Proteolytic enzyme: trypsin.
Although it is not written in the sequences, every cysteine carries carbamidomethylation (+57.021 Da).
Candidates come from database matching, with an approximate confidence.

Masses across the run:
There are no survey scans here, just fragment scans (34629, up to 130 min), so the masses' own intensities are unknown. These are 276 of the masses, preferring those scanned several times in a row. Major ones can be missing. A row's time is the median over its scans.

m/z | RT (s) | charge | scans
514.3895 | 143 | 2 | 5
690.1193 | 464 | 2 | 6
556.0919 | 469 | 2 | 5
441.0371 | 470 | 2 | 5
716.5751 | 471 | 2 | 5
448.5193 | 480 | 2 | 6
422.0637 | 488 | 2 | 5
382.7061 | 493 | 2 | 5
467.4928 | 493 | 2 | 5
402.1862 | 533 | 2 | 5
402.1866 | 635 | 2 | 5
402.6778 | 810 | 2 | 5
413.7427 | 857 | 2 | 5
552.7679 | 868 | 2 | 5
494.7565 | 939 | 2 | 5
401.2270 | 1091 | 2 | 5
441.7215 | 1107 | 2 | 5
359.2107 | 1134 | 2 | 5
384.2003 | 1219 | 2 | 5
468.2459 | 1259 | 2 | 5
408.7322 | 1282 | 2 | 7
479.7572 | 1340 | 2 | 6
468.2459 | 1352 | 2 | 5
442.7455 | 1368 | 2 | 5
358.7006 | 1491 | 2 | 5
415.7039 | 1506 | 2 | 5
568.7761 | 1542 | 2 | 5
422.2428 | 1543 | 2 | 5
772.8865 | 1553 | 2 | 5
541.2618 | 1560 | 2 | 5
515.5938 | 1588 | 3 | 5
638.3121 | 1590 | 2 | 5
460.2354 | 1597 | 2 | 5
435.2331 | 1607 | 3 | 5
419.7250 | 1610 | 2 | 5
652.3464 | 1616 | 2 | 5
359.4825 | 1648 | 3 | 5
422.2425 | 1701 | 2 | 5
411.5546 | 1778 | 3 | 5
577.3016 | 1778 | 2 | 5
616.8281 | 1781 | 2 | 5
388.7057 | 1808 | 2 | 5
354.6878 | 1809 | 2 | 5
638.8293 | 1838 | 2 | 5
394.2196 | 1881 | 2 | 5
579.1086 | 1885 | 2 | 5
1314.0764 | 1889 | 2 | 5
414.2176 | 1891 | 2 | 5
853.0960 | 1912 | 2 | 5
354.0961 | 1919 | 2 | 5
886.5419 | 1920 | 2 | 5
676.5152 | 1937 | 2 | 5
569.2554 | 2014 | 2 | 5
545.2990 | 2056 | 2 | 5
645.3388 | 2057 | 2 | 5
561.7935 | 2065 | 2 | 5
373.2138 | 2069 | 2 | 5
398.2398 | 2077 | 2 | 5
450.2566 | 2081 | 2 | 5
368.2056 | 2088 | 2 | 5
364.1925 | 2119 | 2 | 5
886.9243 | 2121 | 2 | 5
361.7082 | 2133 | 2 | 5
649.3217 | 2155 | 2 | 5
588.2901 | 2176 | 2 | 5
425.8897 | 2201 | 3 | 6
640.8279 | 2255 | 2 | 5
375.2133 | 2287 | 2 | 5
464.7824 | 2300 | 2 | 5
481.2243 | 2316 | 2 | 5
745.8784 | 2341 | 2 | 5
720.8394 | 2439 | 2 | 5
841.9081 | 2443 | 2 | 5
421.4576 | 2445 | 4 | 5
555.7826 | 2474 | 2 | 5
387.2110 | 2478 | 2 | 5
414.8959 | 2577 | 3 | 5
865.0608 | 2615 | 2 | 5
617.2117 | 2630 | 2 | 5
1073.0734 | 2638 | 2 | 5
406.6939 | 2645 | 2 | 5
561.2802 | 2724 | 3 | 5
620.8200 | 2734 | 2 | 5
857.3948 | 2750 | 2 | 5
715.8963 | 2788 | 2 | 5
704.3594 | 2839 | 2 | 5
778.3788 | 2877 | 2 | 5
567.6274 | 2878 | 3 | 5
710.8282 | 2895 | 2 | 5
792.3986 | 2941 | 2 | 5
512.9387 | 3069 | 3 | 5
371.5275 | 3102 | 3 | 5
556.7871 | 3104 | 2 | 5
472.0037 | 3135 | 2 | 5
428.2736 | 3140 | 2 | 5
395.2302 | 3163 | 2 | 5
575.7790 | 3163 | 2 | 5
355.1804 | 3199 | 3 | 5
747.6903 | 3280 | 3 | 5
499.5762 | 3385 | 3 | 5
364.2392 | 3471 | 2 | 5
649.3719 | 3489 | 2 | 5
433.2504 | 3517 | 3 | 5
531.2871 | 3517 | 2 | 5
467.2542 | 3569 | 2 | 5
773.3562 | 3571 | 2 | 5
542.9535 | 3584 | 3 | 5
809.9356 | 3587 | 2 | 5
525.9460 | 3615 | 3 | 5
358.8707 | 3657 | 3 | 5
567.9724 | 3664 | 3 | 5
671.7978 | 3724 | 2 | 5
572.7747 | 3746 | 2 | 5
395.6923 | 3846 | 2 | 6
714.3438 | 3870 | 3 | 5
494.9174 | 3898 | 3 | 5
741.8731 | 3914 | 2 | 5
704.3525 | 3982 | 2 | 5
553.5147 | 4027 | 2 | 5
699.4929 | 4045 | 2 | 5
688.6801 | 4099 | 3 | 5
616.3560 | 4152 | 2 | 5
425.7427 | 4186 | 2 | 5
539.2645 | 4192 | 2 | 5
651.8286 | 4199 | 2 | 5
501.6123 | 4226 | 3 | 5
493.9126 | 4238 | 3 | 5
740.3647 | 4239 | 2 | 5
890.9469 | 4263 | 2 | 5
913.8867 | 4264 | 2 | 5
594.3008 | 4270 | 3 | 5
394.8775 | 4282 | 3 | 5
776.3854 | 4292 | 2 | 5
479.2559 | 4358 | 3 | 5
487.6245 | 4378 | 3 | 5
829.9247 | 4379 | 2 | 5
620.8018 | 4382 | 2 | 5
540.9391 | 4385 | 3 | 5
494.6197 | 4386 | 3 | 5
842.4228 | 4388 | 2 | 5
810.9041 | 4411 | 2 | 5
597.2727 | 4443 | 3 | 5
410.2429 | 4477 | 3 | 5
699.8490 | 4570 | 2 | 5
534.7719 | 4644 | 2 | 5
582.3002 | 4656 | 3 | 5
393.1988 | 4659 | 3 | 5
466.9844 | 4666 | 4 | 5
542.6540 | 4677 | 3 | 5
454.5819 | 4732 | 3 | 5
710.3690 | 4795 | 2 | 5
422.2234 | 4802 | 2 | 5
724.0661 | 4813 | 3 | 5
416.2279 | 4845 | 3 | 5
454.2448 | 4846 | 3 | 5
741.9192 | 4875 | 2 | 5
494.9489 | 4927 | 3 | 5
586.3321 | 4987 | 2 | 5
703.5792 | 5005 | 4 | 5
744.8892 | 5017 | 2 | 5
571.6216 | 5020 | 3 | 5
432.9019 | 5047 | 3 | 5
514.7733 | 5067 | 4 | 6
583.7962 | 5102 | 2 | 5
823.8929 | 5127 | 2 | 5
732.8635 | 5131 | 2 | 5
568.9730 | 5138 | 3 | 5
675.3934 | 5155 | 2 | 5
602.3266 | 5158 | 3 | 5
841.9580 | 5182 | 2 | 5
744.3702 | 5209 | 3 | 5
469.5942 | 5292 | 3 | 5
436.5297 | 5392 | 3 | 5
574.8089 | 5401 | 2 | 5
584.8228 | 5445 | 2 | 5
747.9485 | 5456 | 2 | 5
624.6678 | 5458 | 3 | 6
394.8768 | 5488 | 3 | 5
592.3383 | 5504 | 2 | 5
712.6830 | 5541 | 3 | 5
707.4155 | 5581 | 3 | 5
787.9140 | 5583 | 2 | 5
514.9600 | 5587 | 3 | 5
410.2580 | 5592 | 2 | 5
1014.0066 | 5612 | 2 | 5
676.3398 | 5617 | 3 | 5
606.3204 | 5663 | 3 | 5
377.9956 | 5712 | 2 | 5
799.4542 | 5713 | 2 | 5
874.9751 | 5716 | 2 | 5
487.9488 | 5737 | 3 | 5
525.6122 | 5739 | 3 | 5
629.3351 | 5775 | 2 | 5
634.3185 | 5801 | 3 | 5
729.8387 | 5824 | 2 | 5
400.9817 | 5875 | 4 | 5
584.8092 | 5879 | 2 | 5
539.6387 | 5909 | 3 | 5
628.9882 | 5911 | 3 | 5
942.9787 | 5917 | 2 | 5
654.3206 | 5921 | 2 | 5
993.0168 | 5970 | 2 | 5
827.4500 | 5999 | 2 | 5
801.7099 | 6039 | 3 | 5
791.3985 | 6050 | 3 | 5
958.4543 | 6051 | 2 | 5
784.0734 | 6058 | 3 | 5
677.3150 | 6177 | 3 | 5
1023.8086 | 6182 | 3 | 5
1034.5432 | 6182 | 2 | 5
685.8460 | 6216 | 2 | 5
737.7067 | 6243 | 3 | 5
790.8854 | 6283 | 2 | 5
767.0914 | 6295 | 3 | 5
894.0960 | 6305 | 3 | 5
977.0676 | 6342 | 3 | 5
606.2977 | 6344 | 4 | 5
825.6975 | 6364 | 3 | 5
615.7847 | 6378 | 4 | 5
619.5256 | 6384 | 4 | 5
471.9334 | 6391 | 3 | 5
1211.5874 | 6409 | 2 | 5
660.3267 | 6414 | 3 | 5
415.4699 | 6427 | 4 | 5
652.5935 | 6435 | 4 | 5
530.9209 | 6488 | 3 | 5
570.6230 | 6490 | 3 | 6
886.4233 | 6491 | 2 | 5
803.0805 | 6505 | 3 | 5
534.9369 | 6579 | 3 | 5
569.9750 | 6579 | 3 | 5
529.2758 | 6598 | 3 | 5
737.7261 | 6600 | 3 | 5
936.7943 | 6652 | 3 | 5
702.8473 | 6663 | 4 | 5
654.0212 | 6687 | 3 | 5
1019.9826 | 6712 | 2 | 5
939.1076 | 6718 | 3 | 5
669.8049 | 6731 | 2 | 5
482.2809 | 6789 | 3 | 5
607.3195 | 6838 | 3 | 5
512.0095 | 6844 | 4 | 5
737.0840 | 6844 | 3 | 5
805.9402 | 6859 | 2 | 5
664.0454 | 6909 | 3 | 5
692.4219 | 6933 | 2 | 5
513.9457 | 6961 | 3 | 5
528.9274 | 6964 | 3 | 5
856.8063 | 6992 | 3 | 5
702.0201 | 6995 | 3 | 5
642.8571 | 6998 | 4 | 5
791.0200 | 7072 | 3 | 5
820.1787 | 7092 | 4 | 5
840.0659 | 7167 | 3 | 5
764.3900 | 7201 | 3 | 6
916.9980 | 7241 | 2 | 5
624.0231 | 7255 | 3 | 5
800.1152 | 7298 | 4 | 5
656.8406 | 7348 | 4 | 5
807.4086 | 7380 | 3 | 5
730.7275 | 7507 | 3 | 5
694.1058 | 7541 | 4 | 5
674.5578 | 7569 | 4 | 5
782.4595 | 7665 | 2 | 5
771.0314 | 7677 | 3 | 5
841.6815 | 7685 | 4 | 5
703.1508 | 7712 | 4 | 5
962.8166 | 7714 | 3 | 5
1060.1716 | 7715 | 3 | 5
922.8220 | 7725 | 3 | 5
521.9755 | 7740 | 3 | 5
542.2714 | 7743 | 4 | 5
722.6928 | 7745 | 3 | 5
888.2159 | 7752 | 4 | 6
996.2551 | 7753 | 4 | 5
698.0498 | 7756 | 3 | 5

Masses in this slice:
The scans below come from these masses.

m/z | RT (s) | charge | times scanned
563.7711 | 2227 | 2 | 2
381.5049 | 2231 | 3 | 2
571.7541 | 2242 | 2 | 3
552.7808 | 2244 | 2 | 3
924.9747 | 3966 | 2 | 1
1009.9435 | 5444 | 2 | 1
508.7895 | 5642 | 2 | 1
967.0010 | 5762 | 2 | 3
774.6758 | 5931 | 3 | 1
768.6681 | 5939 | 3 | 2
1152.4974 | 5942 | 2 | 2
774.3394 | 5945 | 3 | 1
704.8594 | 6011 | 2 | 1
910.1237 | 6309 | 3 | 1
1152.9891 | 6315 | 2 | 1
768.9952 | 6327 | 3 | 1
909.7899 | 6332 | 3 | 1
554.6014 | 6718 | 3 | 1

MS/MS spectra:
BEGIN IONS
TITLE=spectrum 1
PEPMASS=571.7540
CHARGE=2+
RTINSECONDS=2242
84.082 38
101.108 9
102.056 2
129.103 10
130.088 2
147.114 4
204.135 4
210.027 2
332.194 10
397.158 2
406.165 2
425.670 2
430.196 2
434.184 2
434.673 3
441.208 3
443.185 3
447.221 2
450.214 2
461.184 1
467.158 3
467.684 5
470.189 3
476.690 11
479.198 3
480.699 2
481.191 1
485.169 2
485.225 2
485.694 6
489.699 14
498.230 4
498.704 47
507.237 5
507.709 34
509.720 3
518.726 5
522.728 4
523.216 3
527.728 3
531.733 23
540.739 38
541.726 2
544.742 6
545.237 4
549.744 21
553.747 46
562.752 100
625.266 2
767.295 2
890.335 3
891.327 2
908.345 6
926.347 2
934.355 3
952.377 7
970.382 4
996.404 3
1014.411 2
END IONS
Annotated peaks: {"y1 +K": 147.114, "y2 +G": 204.135, "y4 +GA": 332.194, "y5 +D[Cation:Ca]": 485.169, "y9(2+)": 450.214, "y10(2+) +N": 507.237, "b10": 996.404, "y1-18": 129.103, "y1-17": 130.088, "y5-18": 467.158, "y9-18(2+)": 441.208, "y10-18(2+)": 498.230, "a1": 102.056, "p-18(2+)": 562.752, "imm K-17": 84.082, "imm K": 101.108}
Matches:
  ENTTIVDGAGK + a calcium ion in place of two protons (+37.947 Da) (site open) | toss-up, 45%
  none of these | toss-up, 55%

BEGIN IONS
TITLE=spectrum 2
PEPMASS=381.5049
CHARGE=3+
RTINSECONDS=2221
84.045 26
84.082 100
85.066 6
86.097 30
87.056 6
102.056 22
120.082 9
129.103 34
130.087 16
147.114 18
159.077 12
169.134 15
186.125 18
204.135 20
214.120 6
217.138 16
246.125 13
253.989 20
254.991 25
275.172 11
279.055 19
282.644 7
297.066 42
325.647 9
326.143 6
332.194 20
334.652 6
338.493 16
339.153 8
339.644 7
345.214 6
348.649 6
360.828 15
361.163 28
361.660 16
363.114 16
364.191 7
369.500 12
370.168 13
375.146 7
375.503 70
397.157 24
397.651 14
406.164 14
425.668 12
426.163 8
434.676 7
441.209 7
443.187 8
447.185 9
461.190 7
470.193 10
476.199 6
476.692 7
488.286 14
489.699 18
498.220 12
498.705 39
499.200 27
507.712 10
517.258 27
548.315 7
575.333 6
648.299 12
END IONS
Annotated peaks: {"y1 +K": 147.114, "y2 +G": 204.135, "y3 +A": 275.172, "y4 +G": 332.194, "y10(3+)": 338.493, "y1-18": 129.103, "y1-17": 130.087, "y2-18": 186.125, "y9-18(2+)": 441.209, "y10-18(2+)": 498.220, "a1": 102.056, "p-18(3+)": 375.503, "imm E-18": 84.045, "imm K-17": 84.082, "imm L/I": 86.097, "imm N": 87.056}
Matches:
  ENTTIVDGAGK and a calcium ion in place of two protons (+37.947 Da), position not fixed by the fragments | toss-up, 40%
  none of these | toss-up, 60%

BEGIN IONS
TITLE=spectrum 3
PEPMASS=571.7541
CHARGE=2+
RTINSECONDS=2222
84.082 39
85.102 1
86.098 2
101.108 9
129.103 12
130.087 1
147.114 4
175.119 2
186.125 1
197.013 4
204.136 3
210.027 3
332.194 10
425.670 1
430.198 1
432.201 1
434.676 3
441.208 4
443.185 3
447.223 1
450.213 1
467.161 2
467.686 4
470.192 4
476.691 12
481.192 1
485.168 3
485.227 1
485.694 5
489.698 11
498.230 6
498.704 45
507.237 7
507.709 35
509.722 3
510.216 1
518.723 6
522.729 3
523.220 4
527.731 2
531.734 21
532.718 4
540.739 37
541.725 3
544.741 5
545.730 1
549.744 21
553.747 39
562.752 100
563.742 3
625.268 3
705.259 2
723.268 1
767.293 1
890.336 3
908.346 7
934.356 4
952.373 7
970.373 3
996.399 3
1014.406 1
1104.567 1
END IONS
Annotated peaks: {"y1 +K": 147.114, "y2 +G": 204.136, "y4 +GA": 332.194, "y5 +D[Cation:Ca]": 485.168, "y9(2+)": 450.213, "y10(2+) +N": 507.237, "b10": 996.399, "y1-18": 129.103, "y1-17": 130.087, "y2-18": 186.125, "y5-18": 467.161, "y9-18(2+)": 441.208, "y10-18(2+)": 498.230, "p-18(2+)": 562.752, "imm K-17": 84.082, "imm L/I": 86.098, "imm K": 101.108}
Matches:
  ENTTIVDGAGK with a calcium ion in place of two protons (+37.947 Da); the site is not settled | toss-up, 45%
  none of these | toss-up, 55%

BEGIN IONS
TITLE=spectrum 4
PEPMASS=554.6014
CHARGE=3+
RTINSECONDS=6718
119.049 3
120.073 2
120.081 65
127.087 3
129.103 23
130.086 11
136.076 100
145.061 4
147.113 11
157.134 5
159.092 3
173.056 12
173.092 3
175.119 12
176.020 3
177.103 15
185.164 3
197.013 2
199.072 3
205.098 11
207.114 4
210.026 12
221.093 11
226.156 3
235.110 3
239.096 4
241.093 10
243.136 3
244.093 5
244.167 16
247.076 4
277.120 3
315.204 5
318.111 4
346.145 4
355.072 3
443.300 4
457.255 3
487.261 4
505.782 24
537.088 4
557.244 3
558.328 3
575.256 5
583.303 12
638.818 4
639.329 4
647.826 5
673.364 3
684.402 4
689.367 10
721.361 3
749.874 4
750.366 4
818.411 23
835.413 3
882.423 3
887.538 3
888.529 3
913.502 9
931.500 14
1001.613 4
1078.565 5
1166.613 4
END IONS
Annotated peaks: {"y1 +K": 147.113, "y2 +P": 244.167, "y3 +A": 315.204, "y4 +K": 443.300, "y5 +D": 558.328, "y6 +M": 689.367, "y7 +E": 818.411, "y8 +I": 931.500, "y9 +F": 1078.565, "y10(2+) +S": 583.303, "y11(2+) +E": 647.826, "y12(2+) +F": 721.361, "y13(2+) +G": 749.874, "b2 +YG": 221.093, "y1-18": 129.103, "y1-17": 130.086, "y2-18": 226.156, "y11-18(2+)": 638.818, "internal-GF-28": 177.103, "internal-GF": 205.098, "internal-SF-28": 207.114, "internal-SF": 235.110, "internal-IE": 243.136, "internal-MD": 247.076, "internal-FE": 277.120, "imm F": 120.081, "imm Y": 136.076}
Matches:
  YGFESFIEMDKAPK | near certain, 99%

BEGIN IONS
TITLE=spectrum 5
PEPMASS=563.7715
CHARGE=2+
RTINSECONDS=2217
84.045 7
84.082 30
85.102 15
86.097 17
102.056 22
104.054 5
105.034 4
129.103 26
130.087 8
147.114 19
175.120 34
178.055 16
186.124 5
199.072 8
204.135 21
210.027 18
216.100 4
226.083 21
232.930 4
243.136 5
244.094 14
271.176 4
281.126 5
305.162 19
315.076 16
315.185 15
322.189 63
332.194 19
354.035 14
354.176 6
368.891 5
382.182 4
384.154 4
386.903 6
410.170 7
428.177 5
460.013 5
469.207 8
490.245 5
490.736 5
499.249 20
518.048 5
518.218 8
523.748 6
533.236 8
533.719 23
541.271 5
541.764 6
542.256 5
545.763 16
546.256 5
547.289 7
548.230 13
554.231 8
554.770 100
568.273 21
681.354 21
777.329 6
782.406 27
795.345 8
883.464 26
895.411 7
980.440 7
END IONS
Annotated peaks: {"y1 +K": 147.114, "y2 +G": 204.135, "y4 +GA": 332.194, "y5 +D[Cation:Na]": 469.207, "y6 +V": 568.273, "y7 +I": 681.354, "y8 +T": 782.406, "y9 +T": 883.464, "y10(2+) +N": 499.249, "b2 +EN": 244.094, "b7": 795.345, "b10 +GAG": 980.440, "y1-18": 129.103, "y1-17": 130.087, "y2-18": 186.124, "y10-18(2+)": 490.245, "y10-17(2+)": 490.736, "b2-18": 226.083, "b4-18": 428.177, "b5-18": 541.271, "b5-17": 542.256, "b7-18": 777.329, "a1": 102.056, "a2": 216.100, "p-18(2+)": 554.770, "imm E-18": 84.045, "imm K-17": 84.082, "imm L/I": 86.097}
Matches:
  ENTTIVDGAGK and a sodium ion in place of a proton (+21.982 Da), position not fixed by the fragments | very likely, 90%

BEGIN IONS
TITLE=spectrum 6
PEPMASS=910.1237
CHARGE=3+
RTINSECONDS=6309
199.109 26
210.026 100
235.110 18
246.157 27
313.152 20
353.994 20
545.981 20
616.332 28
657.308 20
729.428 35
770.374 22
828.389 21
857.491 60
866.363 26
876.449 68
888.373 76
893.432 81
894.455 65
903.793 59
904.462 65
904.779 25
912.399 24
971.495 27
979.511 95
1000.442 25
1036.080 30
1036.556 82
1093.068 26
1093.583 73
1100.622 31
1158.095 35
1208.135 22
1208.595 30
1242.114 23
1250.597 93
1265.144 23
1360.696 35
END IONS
Annotated peaks: {"y7": 729.428, "y8 +Q": 857.491, "y10 +DK": 1100.622, "y11(2+) +M": 616.332, "y12 +E": 1360.696, "y17(2+)": 894.455, "y19(2+) +GL": 979.511, "y21(2+) +NL": 1093.068, "y23(2+) +TE": 1208.135, "y24(2+) +N": 1265.144, "b2 +TP": 199.109, "b3 +N": 313.152, "b7": 770.374, "b13-18": 1250.597, "p-18(3+)": 903.793}
Matches:
  TPNTENLGLEAAGVEMDKQGAIVVDR with an M+1 precursor | very likely, 85%
  none of these | long shot, 15%

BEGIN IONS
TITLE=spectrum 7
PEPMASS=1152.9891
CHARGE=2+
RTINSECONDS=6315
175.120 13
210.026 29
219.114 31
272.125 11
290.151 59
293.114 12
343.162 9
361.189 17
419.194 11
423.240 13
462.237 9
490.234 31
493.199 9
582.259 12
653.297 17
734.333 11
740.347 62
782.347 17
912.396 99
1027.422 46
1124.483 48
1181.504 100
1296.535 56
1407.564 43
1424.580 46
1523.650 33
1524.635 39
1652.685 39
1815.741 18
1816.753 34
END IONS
Annotated peaks: {"y1 +R": 175.120, "y3 +FT": 423.240, "y6 +GEM": 740.347, "y8 +GD": 912.396, "y9 +N[Deamidated]": 1027.422, "y12 +DGP": 1296.535, "y13 +Q": 1424.580, "y14 +V": 1523.650, "y15 +E": 1652.685, "y16 +Y": 1815.741, "b2 +AF": 219.114, "b3 +A": 290.151, "b4 +A": 361.189, "b5 +E": 490.234, "b6 +Y": 653.297, "b7 +E": 782.347, "b10 +VQD": 1124.483, "b11 +G": 1181.504, "y13-17": 1407.564, "a5": 462.237, "internal-AAE": 272.125, "internal-EY": 293.114, "internal-VQD": 343.162, "internal-FAAE": 419.194, "internal-AEYE": 493.199, "y16 13C": 1816.753}
Matches:
  AFAAEYEVQDGPN[Deamidated]GDGEMFTR | near certain, 98%

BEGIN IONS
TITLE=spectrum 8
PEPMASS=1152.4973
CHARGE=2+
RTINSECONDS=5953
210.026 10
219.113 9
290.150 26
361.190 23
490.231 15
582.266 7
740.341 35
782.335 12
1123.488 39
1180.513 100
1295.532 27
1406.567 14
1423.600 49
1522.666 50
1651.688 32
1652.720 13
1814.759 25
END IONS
Compared with scan 7, this peptide measures about 0.98 Da lighter. Shared peaks include that scan's b2, b3, b4, b5, b7 and y6. Moved by the same mass: scan 7's y12 to 1295.532, y13 to 1423.600, y14 to 1522.666, y15 to 1651.688, y16 to 1814.759.
Annotated peaks: {"y6": 740.341, "y10": 1123.488, "y11 +G": 1180.513, "y12 +D": 1295.532, "y13 +Q": 1423.600, "y14 +V": 1522.666, "y15 +E": 1651.688, "y16 +Y": 1814.759, "b2 +AF": 219.113, "b3 +A": 290.150, "b4 +A": 361.190, "b5 +E": 490.231, "b7 +YE": 782.335, "y13-17": 1406.567}
Matches:
  AFAAEYEVQDGPNGDGEMFTR | near certain, 99%

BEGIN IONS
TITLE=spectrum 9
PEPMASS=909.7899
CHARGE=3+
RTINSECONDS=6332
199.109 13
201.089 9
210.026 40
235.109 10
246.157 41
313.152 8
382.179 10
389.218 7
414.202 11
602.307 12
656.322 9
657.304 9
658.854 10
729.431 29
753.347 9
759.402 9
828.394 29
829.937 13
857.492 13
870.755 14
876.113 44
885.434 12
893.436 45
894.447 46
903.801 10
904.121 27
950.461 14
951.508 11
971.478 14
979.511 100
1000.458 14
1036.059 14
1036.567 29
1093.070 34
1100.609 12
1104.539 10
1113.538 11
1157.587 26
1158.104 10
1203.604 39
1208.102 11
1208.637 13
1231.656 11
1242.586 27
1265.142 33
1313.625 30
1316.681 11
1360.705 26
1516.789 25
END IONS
Annotated peaks: {"y3 +VDR": 389.218, "y7": 729.431, "y8 +Q": 857.492, "y10 +DK": 1100.609, "y11 +M": 1231.656, "y12 +E": 1360.705, "y14 +GV": 1516.789, "y16(2+) +AA": 829.937, "y17(2+) +E": 894.447, "y19(2+) +GL": 979.511, "y20(2+) +L": 1036.059, "y21(2+) +N": 1093.070, "y22(2+) +E": 1157.587, "y23(2+) +T": 1208.102, "y24(2+) +N": 1265.142, "y25(3+) +P": 876.113, "b2 +TP": 199.109, "b3 +N": 313.152, "b4 +T": 414.202, "y17-18(2+)": 885.434, "b7-17": 753.347, "p-18(3+)": 903.801, "p-17(3+)": 904.121, "internal-EA": 201.089, "y20(2+) 13C": 1036.567}
Matches:
  TPNTENLGLEAAGVEMDKQGAIVVDR | near certain, 99%
Likely also present: ILAEAAHDEPGVIVAEIDTQHSADAR, charge 3, m/z 910.13; its peaks: y2 246.157, b9 950.461, y9 1000.458, b11 1104.539, y10 1113.538, b12 1203.604, y11 1242.586, y12 1313.625

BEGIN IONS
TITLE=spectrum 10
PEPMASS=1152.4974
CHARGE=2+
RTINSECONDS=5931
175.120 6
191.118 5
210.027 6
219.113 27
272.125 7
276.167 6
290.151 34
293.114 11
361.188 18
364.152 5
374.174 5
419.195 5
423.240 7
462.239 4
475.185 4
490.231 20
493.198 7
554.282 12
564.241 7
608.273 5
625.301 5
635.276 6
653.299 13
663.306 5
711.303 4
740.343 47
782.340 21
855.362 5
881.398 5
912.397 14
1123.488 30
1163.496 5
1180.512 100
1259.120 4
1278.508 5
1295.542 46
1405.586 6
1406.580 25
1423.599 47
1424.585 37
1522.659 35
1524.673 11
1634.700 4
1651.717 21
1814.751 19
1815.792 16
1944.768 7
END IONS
Same precursor as scan 8 and at about the same time. The peaks in common include scan 8's b7, y6, y10, y11, y12, y13, y14 and y15.
Annotated peaks: {"y1 +R": 175.120, "y2 +T": 276.167, "y3 +F": 423.240, "y4 +M": 554.282, "y6 +GE": 740.343, "y7 +D": 855.362, "y8 +G": 912.397, "y10 +PN": 1123.488, "y11 +G": 1180.512, "y12 +D": 1295.542, "y13 +Q": 1423.599, "y14 +V": 1522.659, "y15 +E": 1651.717, "b2 +AF": 219.113, "b3 +A": 290.151, "b4 +A": 361.188, "b5 +E": 490.231, "b6 +Y": 653.299, "b7 +E": 782.340, "b8 +V": 881.398, "y12-17": 1278.508, "y13-18": 1405.586, "y13-17": 1406.580, "y15-17": 1634.700, "b11-18": 1163.496, "a2": 191.118, "a5": 462.239, "a6": 625.301, "internal-AAE": 272.125, "internal-EY": 293.114, "internal-AEY": 364.152, "internal-FAAE": 419.195, "internal-AEYE": 493.198}
Matches:
  AFAAEYEVQDGPNGDGEMFTR | near certain, 99%

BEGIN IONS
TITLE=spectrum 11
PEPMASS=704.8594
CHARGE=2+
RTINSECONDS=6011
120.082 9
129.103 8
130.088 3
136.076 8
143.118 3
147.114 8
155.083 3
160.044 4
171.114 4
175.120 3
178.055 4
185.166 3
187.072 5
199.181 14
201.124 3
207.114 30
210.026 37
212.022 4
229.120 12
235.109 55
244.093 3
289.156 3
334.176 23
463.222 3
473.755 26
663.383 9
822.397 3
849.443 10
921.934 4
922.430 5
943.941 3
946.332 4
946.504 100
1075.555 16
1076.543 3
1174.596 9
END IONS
Annotated peaks: {"y1 +R": 175.120, "y5": 663.383, "y7 +GE": 849.443, "y8 +P": 946.504, "y8(2+)": 473.755, "y9 +E": 1075.555, "y10 +V": 1174.596, "b2 +SF": 235.109, "b3 +V": 334.176, "b4 +E": 463.222, "a2": 207.114, "internal-PG": 155.083, "internal-GE": 187.072, "internal-VE-28": 201.124, "internal-VE": 229.120, "imm F": 120.082}
Matches:
  SFVEPGEFVIER | near certain, 99%

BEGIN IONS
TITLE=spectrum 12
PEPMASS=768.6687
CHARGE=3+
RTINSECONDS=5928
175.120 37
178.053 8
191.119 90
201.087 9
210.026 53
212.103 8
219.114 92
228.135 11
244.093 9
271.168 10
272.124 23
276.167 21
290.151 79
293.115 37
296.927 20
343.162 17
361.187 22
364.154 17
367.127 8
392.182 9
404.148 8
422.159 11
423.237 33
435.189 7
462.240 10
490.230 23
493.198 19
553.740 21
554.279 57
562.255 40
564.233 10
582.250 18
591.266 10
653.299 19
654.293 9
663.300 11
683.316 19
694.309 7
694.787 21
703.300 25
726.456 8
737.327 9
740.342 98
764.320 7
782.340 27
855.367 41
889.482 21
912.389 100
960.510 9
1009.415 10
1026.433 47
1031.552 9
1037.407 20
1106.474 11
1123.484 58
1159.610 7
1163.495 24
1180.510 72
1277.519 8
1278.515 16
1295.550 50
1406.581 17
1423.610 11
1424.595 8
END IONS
The same neutral mass as scan 10, in a different charge state and at about the same time. Recurring here: scan 10's y4, y6, y7, y8, y10, y11, y12 and y13.
Annotated peaks: {"y1 +R": 175.120, "y2 +T": 276.167, "y3 +F": 423.237, "y4 +M": 554.279, "y5 +E": 683.316, "y6 +G": 740.342, "y7 +D": 855.367, "y8 +G": 912.389, "y9 +N": 1026.433, "y10 +P": 1123.484, "y10(2+)": 562.255, "y11 +G": 1180.510, "y12 +D": 1295.550, "y13 +Q": 1423.610, "b2 +AF": 219.114, "b3 +A": 290.151, "b4 +A": 361.187, "b5 +E": 490.230, "b6 +Y": 653.299, "b7 +E": 782.340, "y9-17": 1009.415, "y10-17(2+)": 553.740, "y11-17(2+)": 582.250, "y12-18": 1277.519, "y12-17": 1278.515, "y13-17": 1406.581, "y13-18(2+)": 703.300, "b7-18": 764.320, "b10-18": 1106.474, "b11-18": 1163.495, "a2": 191.119, "a5": 462.240, "internal-AE": 201.087, "internal-PN": 212.103, "internal-VQ": 228.135, "internal-QD": 244.093, "internal-AAE": 272.124, "internal-EY": 293.115, "internal-VQD": 343.162, "internal-AEY": 364.154, "internal-YEV": 392.182, "internal-EYE-18": 404.148, "internal-EYE": 422.159, "internal-AAEY": 435.189, "internal-AEYE": 493.198}
Matches:
  AFAAEYEVQDGPNGDGEMFTR | near certain, 99%

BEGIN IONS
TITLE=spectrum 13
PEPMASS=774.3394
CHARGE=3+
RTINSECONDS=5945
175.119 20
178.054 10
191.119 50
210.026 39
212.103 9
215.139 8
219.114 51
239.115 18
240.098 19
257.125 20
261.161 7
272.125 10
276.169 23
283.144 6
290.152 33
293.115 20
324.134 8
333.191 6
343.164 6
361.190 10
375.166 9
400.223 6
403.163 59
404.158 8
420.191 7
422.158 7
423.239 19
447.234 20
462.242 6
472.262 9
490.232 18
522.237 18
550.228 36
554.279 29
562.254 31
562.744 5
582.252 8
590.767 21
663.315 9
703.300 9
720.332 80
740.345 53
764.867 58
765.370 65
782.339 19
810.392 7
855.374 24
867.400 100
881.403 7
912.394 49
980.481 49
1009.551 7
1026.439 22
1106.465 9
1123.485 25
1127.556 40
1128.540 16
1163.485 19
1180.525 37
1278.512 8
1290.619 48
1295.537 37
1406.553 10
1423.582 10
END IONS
Annotated peaks: {"y1 +R": 175.119, "y2 +T": 276.169, "y3 +F": 423.239, "y4 +M": 554.279, "y6 +GE": 740.345, "y7 +D": 855.374, "y8 +G": 912.394, "y9 +N": 1026.439, "b2 +AF": 219.114, "b3 +A": 290.152, "b4 +A": 361.190, "b5 +E": 490.232, "b7 +YE": 782.339, "b8 +V": 881.403, "a2": 191.119, "internal-AAE": 272.125, "internal-VQD": 343.164, "internal-EYE": 422.158}
Matches:
  AFAAEYEVQDGP[Oxidation]NGDGEMFTR with an M+1 precursor | very likely, 90%

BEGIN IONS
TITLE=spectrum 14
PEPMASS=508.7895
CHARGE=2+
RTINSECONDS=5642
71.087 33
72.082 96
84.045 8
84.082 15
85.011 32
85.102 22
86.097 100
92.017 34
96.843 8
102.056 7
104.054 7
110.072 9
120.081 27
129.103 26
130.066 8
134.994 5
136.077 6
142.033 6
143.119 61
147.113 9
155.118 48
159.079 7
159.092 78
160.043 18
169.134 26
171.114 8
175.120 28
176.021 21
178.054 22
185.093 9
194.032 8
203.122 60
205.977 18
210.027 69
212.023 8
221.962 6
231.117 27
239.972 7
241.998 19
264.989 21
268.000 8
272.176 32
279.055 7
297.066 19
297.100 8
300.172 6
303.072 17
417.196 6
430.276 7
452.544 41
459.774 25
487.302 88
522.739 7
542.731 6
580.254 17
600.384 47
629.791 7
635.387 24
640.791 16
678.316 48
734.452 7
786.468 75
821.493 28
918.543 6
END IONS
Annotated peaks: {"y1 +R": 175.120, "y4 +LAA": 430.276, "y5 +G": 487.302, "y6 +I": 600.384, "y7 +W": 786.468, "b2 +VM": 231.117, "b3 +W": 417.196, "y3-17": 300.172, "a2": 203.122, "imm V": 72.082, "imm L/I": 86.097, "imm M": 104.054, "imm W": 159.092}
Matches:
  VMWIGLAAR | near certain, 99%

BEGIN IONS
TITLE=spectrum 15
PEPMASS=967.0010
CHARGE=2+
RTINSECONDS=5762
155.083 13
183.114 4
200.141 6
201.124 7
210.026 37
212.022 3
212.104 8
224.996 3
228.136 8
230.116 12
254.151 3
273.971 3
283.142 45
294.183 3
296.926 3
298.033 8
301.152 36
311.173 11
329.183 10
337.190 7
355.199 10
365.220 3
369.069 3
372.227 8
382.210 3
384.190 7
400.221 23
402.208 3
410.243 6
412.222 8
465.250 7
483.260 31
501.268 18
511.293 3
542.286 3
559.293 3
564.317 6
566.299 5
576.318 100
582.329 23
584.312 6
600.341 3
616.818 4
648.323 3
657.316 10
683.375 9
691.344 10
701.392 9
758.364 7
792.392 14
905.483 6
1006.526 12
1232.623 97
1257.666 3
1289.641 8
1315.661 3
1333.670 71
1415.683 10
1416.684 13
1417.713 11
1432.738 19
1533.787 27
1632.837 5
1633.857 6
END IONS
Annotated peaks: {"y2 +FK": 294.183, "y3 +A": 365.220, "y5 +PN": 576.318, "y6 +D": 691.344, "y7 +T": 792.392, "y8 +L": 905.483, "y9 +T": 1006.526, "y11 +PE": 1232.623, "y11(2+)": 616.818, "y12 +T": 1333.670, "y13 +V": 1432.738, "y14 +T": 1533.787, "b3 +ATQ": 301.152, "b4 +V": 400.221, "b5 +T": 501.268, "b6 +V": 600.341, "b7 +T": 701.392, "y5-17": 559.293, "y12-18": 1315.661, "b2-18": 155.083, "b3-18": 283.142, "b4-18": 382.210, "b5-18": 483.260, "b6-18": 582.329, "b7-18": 683.375, "a4": 372.227, "internal-VT-18": 183.114, "internal-QV-28": 200.141, "internal-VT": 201.124, "internal-PN": 212.104, "internal-QV": 228.136, "internal-TQ": 230.116, "internal-TQV-18": 311.173, "internal-TQV": 329.183, "internal-PETLT": 542.286, "internal-PETLTD": 657.316}
Matches:
  ATQVTVTPETLTDPNAFK | near certain, 99%

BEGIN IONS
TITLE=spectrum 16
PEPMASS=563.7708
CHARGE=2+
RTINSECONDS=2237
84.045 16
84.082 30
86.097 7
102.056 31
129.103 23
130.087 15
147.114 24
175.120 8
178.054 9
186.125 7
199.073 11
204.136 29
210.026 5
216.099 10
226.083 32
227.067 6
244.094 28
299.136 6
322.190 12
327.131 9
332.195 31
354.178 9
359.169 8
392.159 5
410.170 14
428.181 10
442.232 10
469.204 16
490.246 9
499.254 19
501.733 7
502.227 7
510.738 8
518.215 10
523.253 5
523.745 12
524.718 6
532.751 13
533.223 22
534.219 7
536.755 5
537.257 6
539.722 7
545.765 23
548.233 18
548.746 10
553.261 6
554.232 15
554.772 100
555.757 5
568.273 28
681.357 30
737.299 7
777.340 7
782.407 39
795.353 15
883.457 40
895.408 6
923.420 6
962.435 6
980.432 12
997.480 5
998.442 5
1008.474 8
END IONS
Same precursor as scan 5 and at about the same time. The peaks in common include scan 5's y2, y4, y5, y6, y7, y8, y9 and y10(2+).
Annotated peaks: {"y1 +K": 147.114, "y2 +G": 204.136, "y4 +GA": 332.195, "y5 +D[Cation:Na]": 469.204, "y6 +V": 568.273, "y7 +I": 681.357, "y8 +T": 782.407, "y9 +T": 883.457, "y9(2+)": 442.232, "y10(2+) +N": 499.254, "b2 +EN": 244.094, "b7": 795.353, "b9 +GA": 923.420, "b10 +G": 980.432, "y1-18": 129.103, "y1-17": 130.087, "y2-18": 186.125, "y10-18(2+)": 490.246, "b2-18": 226.083, "b2-17": 227.067, "b3-18": 327.131, "b4-18": 428.181, "b7-18": 777.340, "a1": 102.056, "a2": 216.099, "p-18(2+)": 554.772, "imm E-18": 84.045, "imm K-17": 84.082, "imm L/I": 86.097}
Matches:
  ENTTIVDGAGK + a sodium ion in place of a proton (+21.982 Da) (site open) | very likely, 90%

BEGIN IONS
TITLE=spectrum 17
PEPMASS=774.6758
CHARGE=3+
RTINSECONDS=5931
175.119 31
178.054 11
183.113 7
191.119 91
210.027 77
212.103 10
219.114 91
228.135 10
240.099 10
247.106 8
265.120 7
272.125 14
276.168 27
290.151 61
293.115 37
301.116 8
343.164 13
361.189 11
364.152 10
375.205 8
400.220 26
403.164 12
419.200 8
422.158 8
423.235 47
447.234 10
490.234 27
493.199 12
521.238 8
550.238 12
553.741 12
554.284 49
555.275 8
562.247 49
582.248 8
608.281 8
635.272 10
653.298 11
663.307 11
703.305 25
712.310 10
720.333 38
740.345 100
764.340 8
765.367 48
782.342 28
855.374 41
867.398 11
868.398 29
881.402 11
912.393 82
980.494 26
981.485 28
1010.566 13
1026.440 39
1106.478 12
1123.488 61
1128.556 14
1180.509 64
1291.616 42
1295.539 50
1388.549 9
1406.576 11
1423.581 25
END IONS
Annotated peaks: {"y1 +R": 175.119, "y2 +T": 276.168, "y3 +F": 423.235, "y4 +M": 554.284, "y6 +GE": 740.345, "y7 +D": 855.374, "y8 +G": 912.393, "y9 +N": 1026.440, "b2 +AF": 219.114, "b3 +A": 290.151, "b4 +A": 361.189, "b5 +E": 490.234, "b6 +Y": 653.298, "b7 +E": 782.342, "b8 +V": 881.402, "b7-18": 764.340, "b10-18": 1106.478, "a2": 191.119, "internal-VQ": 228.135, "internal-EY-28": 265.120, "internal-AAE": 272.125, "internal-EY": 293.115, "internal-QDG": 301.116, "internal-VQD": 343.164, "internal-AEY": 364.152, "internal-EYE": 422.158, "internal-AEYE": 493.199}
Matches:
  AFAAEYEVQDGP[Oxidation]NGDGEMFTR with an M+2 precursor | very likely, 90%

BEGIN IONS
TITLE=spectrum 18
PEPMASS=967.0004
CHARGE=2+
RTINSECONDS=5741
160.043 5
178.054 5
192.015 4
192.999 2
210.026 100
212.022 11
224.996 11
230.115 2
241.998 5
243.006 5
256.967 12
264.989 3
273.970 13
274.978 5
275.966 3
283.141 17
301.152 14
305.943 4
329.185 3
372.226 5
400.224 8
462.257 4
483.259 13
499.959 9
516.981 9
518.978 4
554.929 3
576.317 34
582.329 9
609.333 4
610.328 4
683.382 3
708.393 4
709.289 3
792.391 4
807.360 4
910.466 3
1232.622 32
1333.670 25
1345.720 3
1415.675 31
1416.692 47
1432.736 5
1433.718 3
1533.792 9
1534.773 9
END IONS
The same precursor as scan 15 and at about the same time. The peaks in common include scan 15's b3, b4, y5, y7, y11, y12, y13 and y14.
Annotated peaks: {"y5": 576.317, "y7 +TD": 792.391, "y11": 1232.622, "y12 +T": 1333.670, "y13 +V": 1432.736, "y14 +T": 1533.792, "b3 +ATQ": 301.152, "b4 +V": 400.224, "b3-18": 283.141, "b5-18": 483.259, "b6-18": 582.329, "b7-18": 683.382, "a4": 372.226, "internal-TQV": 329.185}
Matches:
  ATQVTVTPETLTDPNAFK | very likely, 90%

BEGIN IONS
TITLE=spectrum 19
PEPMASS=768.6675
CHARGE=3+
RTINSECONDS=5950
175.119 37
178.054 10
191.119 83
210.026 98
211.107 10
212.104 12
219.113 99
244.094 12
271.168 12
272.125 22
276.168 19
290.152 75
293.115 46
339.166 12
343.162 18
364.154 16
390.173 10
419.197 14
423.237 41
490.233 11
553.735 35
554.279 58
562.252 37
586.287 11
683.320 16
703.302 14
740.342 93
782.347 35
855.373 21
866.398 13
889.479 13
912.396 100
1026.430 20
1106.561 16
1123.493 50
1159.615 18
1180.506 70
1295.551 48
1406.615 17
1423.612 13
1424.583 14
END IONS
The same neutral mass as scan 10, in a different charge state and at about the same time. Shared peaks include scan 10's y4, y6, y7, y8, y10, y11, y12 and y13.
Annotated peaks: {"y1 +R": 175.119, "y2 +T": 276.168, "y3 +F": 423.237, "y4 +M": 554.279, "y5 +E": 683.320, "y6 +G": 740.342, "y7 +D": 855.373, "y8 +G": 912.396, "y9 +N": 1026.430, "y10 +P": 1123.493, "y10(2+)": 562.252, "y11 +G": 1180.506, "y12 +D": 1295.551, "y13 +Q": 1423.612, "b2 +AF": 219.113, "b3 +A": 290.152, "b5 +AE": 490.233, "b7 +YE": 782.347, "y10-17(2+)": 553.735, "y13-18(2+)": 703.302, "a2": 191.119, "internal-PN": 212.104, "internal-QD": 244.094, "internal-AAE": 272.125, "internal-EY": 293.115, "internal-VQD": 343.162, "internal-AEY": 364.154, "internal-FAAE": 419.197}
Matches:
  AFAAEYEVQDGPNGDGEMFTR | near certain, 99%

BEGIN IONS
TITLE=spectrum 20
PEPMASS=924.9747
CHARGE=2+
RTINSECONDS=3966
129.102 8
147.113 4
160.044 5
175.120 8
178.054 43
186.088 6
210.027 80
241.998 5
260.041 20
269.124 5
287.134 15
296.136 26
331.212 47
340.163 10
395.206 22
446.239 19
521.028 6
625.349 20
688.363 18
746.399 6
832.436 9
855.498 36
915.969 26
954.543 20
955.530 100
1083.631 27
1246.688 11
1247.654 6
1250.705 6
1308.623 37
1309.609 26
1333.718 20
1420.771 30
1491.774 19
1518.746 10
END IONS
Annotated peaks: {"y1 +R": 175.120, "y3 +GV": 331.212, "y4 +N[Deamidated]": 446.239, "y6 +LE": 688.363, "y9 +PAV": 955.530, "y10 +K": 1083.631, "y11 +Y": 1246.688, "y12 +S": 1333.718, "y13 +S": 1420.771, "y14 +A": 1491.774, "y14(2+)": 746.399, "y16(2+) +TA": 832.436, "b2 +GQ": 186.088, "b3 +T": 287.134, "b15": 1518.746, "b3-18": 269.124, "b4-18": 340.163, "p-18(2+)": 915.969}
Matches:
  GQTAASSYKPAVLEN[Deamidated]GVR | near certain, 99%

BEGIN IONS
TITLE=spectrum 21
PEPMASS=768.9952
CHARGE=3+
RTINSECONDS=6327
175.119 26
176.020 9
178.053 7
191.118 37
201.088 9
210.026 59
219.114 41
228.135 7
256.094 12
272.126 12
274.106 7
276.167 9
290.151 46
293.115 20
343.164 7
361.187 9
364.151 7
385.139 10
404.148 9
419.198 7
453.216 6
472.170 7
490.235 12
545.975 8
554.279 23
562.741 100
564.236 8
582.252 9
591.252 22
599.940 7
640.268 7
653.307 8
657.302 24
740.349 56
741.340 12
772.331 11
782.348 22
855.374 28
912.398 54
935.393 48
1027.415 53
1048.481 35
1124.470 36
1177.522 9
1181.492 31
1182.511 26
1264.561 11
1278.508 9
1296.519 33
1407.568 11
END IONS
The same neutral mass as scan 7, at another charge and at about the same time. Recurring here: scan 7's b7, b10, b11, y1, y6, y8, y9 and y12.
Annotated peaks: {"y1 +R": 175.119, "y2 +T": 276.167, "y4 +MF": 554.279, "y6 +GE": 740.349, "y7 +D": 855.374, "y8 +G": 912.398, "y9 +N[Deamidated]": 1027.415, "y10(2+) +P": 562.741, "y11(2+) +G": 591.252, "y12 +D": 1296.519, "b2 +AF": 219.114, "b3 +A": 290.151, "b4 +A": 361.187, "b5 +E": 490.235, "b6 +Y": 653.307, "b7 +E": 782.348, "b10 +VQD": 1124.470, "b11 +G": 1181.492, "y11-18(2+)": 582.252, "y12-18": 1278.508, "y13-17": 1407.568, "a2": 191.118, "internal-AE": 201.088, "internal-VQ": 228.135, "internal-AAE": 272.126, "internal-EY": 293.115, "internal-VQD": 343.164, "internal-AEY": 364.151, "internal-DGPN[Deamidated]": 385.139, "internal-FAAE": 419.198}
Matches:
  AFAAEYEVQDGPN[Deamidated]GDGEMFTR | near certain, 99%

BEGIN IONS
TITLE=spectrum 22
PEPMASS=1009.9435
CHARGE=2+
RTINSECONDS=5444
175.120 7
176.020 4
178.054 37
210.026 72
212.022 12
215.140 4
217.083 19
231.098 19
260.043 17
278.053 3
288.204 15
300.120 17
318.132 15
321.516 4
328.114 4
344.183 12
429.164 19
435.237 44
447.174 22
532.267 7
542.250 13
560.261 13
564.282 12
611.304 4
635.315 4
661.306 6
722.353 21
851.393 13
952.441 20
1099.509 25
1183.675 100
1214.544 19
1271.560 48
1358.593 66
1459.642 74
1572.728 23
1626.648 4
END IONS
Annotated peaks: {"y1 +R": 175.120, "y3 +PY": 435.237, "y4 +E": 564.282, "y5 +A": 635.315, "y6 +S": 722.353, "y7 +E": 851.393, "y8 +T": 952.441, "y9 +F": 1099.509, "y10 +D": 1214.544, "y11 +G": 1271.560, "y12 +S": 1358.593, "y13 +T": 1459.642, "y14 +L": 1572.728, "b2 +TD": 217.083, "b3 +T": 318.132, "b4 +E": 447.174, "b5 +L": 560.261, "b6 +T": 661.306, "b3-18": 300.120, "b4-18": 429.164, "b5-18": 542.250, "a5": 532.267, "internal-LT": 215.140, "internal-TE": 231.098, "internal-TEL": 344.183}
Matches:
  TDTELTSGDFTESAEPYR | near certain, 99%

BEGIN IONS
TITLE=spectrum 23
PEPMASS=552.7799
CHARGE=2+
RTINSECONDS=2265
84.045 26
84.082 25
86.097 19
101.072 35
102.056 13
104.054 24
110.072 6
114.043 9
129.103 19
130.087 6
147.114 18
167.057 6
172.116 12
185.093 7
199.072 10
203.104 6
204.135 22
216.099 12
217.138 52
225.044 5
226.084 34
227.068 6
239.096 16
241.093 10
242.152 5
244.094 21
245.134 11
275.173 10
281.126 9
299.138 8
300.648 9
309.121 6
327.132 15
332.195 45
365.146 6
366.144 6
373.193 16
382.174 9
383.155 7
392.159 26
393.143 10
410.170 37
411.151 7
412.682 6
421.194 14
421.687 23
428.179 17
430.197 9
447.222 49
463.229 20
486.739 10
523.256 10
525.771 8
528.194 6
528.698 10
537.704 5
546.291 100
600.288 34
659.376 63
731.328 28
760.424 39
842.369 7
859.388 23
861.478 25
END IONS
Compared with scan 16, this peptide measures about 21.98 Da lighter. Recurring here: that scan's b2, y1, y2 and y4. Shifted by that mass: that scan's y5 to 447.222, y6 to 546.291, y7 to 659.376, y8 to 760.424, y9 to 861.478.
Annotated peaks: {"y1 +K": 147.114, "y2 +G": 204.135, "y3 +A": 275.173, "y4 +G": 332.195, "y5 +D": 447.222, "y6 +V": 546.291, "y7 +I": 659.376, "y8 +T": 760.424, "y9 +T": 861.478, "b2 +EN": 244.094, "y1-18": 129.103, "y1-17": 130.087, "y5-17": 430.197, "b2-18": 226.084, "b2-17": 227.068, "b3-18": 327.132, "b4-18": 428.179, "a1": 102.056, "a2": 216.099, "internal-TT-18": 185.093, "internal-TT": 203.104, "imm E-18": 84.045, "imm K-17": 84.082, "imm L/I": 86.097}
Matches:
  ENTTIVDGAGK | near certain, 99%
Likely also present: MLQMHSNSR, charge 2, m/z 552.26; its peaks: b2 245.134, b3 373.193, y4 463.229, y5 600.288, y6 731.328, b7 842.369, y7 859.388

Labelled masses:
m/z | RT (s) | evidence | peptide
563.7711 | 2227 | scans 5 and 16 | ENTTIVDGAGK with a sodium ion in place of a proton (+21.982 Da); the site is not settled
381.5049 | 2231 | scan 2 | ENTTIVDGAGK with a calcium ion in place of two protons (+37.947 Da); the site is not settled (only a guess)
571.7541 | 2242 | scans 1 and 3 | ENTTIVDGAGK with a calcium ion in place of two protons (+37.947 Da); the site is not settled (only a guess)
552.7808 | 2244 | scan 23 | ENTTIVDGAGK
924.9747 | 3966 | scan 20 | GQTAASSYKPAVLEN[Deamidated]GVR
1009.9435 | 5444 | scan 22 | TDTELTSGDFTESAEPYR
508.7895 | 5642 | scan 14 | VMWIGLAAR
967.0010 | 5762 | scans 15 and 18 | ATQVTVTPETLTDPNAFK
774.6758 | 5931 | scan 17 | AFAAEYEVQDGP[Oxidation]NGDGEMFTR with an M+2 precursor
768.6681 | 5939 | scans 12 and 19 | AFAAEYEVQDGPNGDGEMFTR
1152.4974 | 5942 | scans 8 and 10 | AFAAEYEVQDGPNGDGEMFTR
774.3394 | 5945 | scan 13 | AFAAEYEVQDGP[Oxidation]NGDGEMFTR with an M+1 precursor
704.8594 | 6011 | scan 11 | SFVEPGEFVIER
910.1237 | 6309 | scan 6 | TPNTENLGLEAAGVEMDKQGAIVVDR with an M+1 precursor
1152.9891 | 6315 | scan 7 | AFAAEYEVQDGPN[Deamidated]GDGEMFTR
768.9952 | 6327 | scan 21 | AFAAEYEVQDGPN[Deamidated]GDGEMFTR
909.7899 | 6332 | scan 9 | TPNTENLGLEAAGVEMDKQGAIVVDR
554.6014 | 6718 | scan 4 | YGFESFIEMDKAPK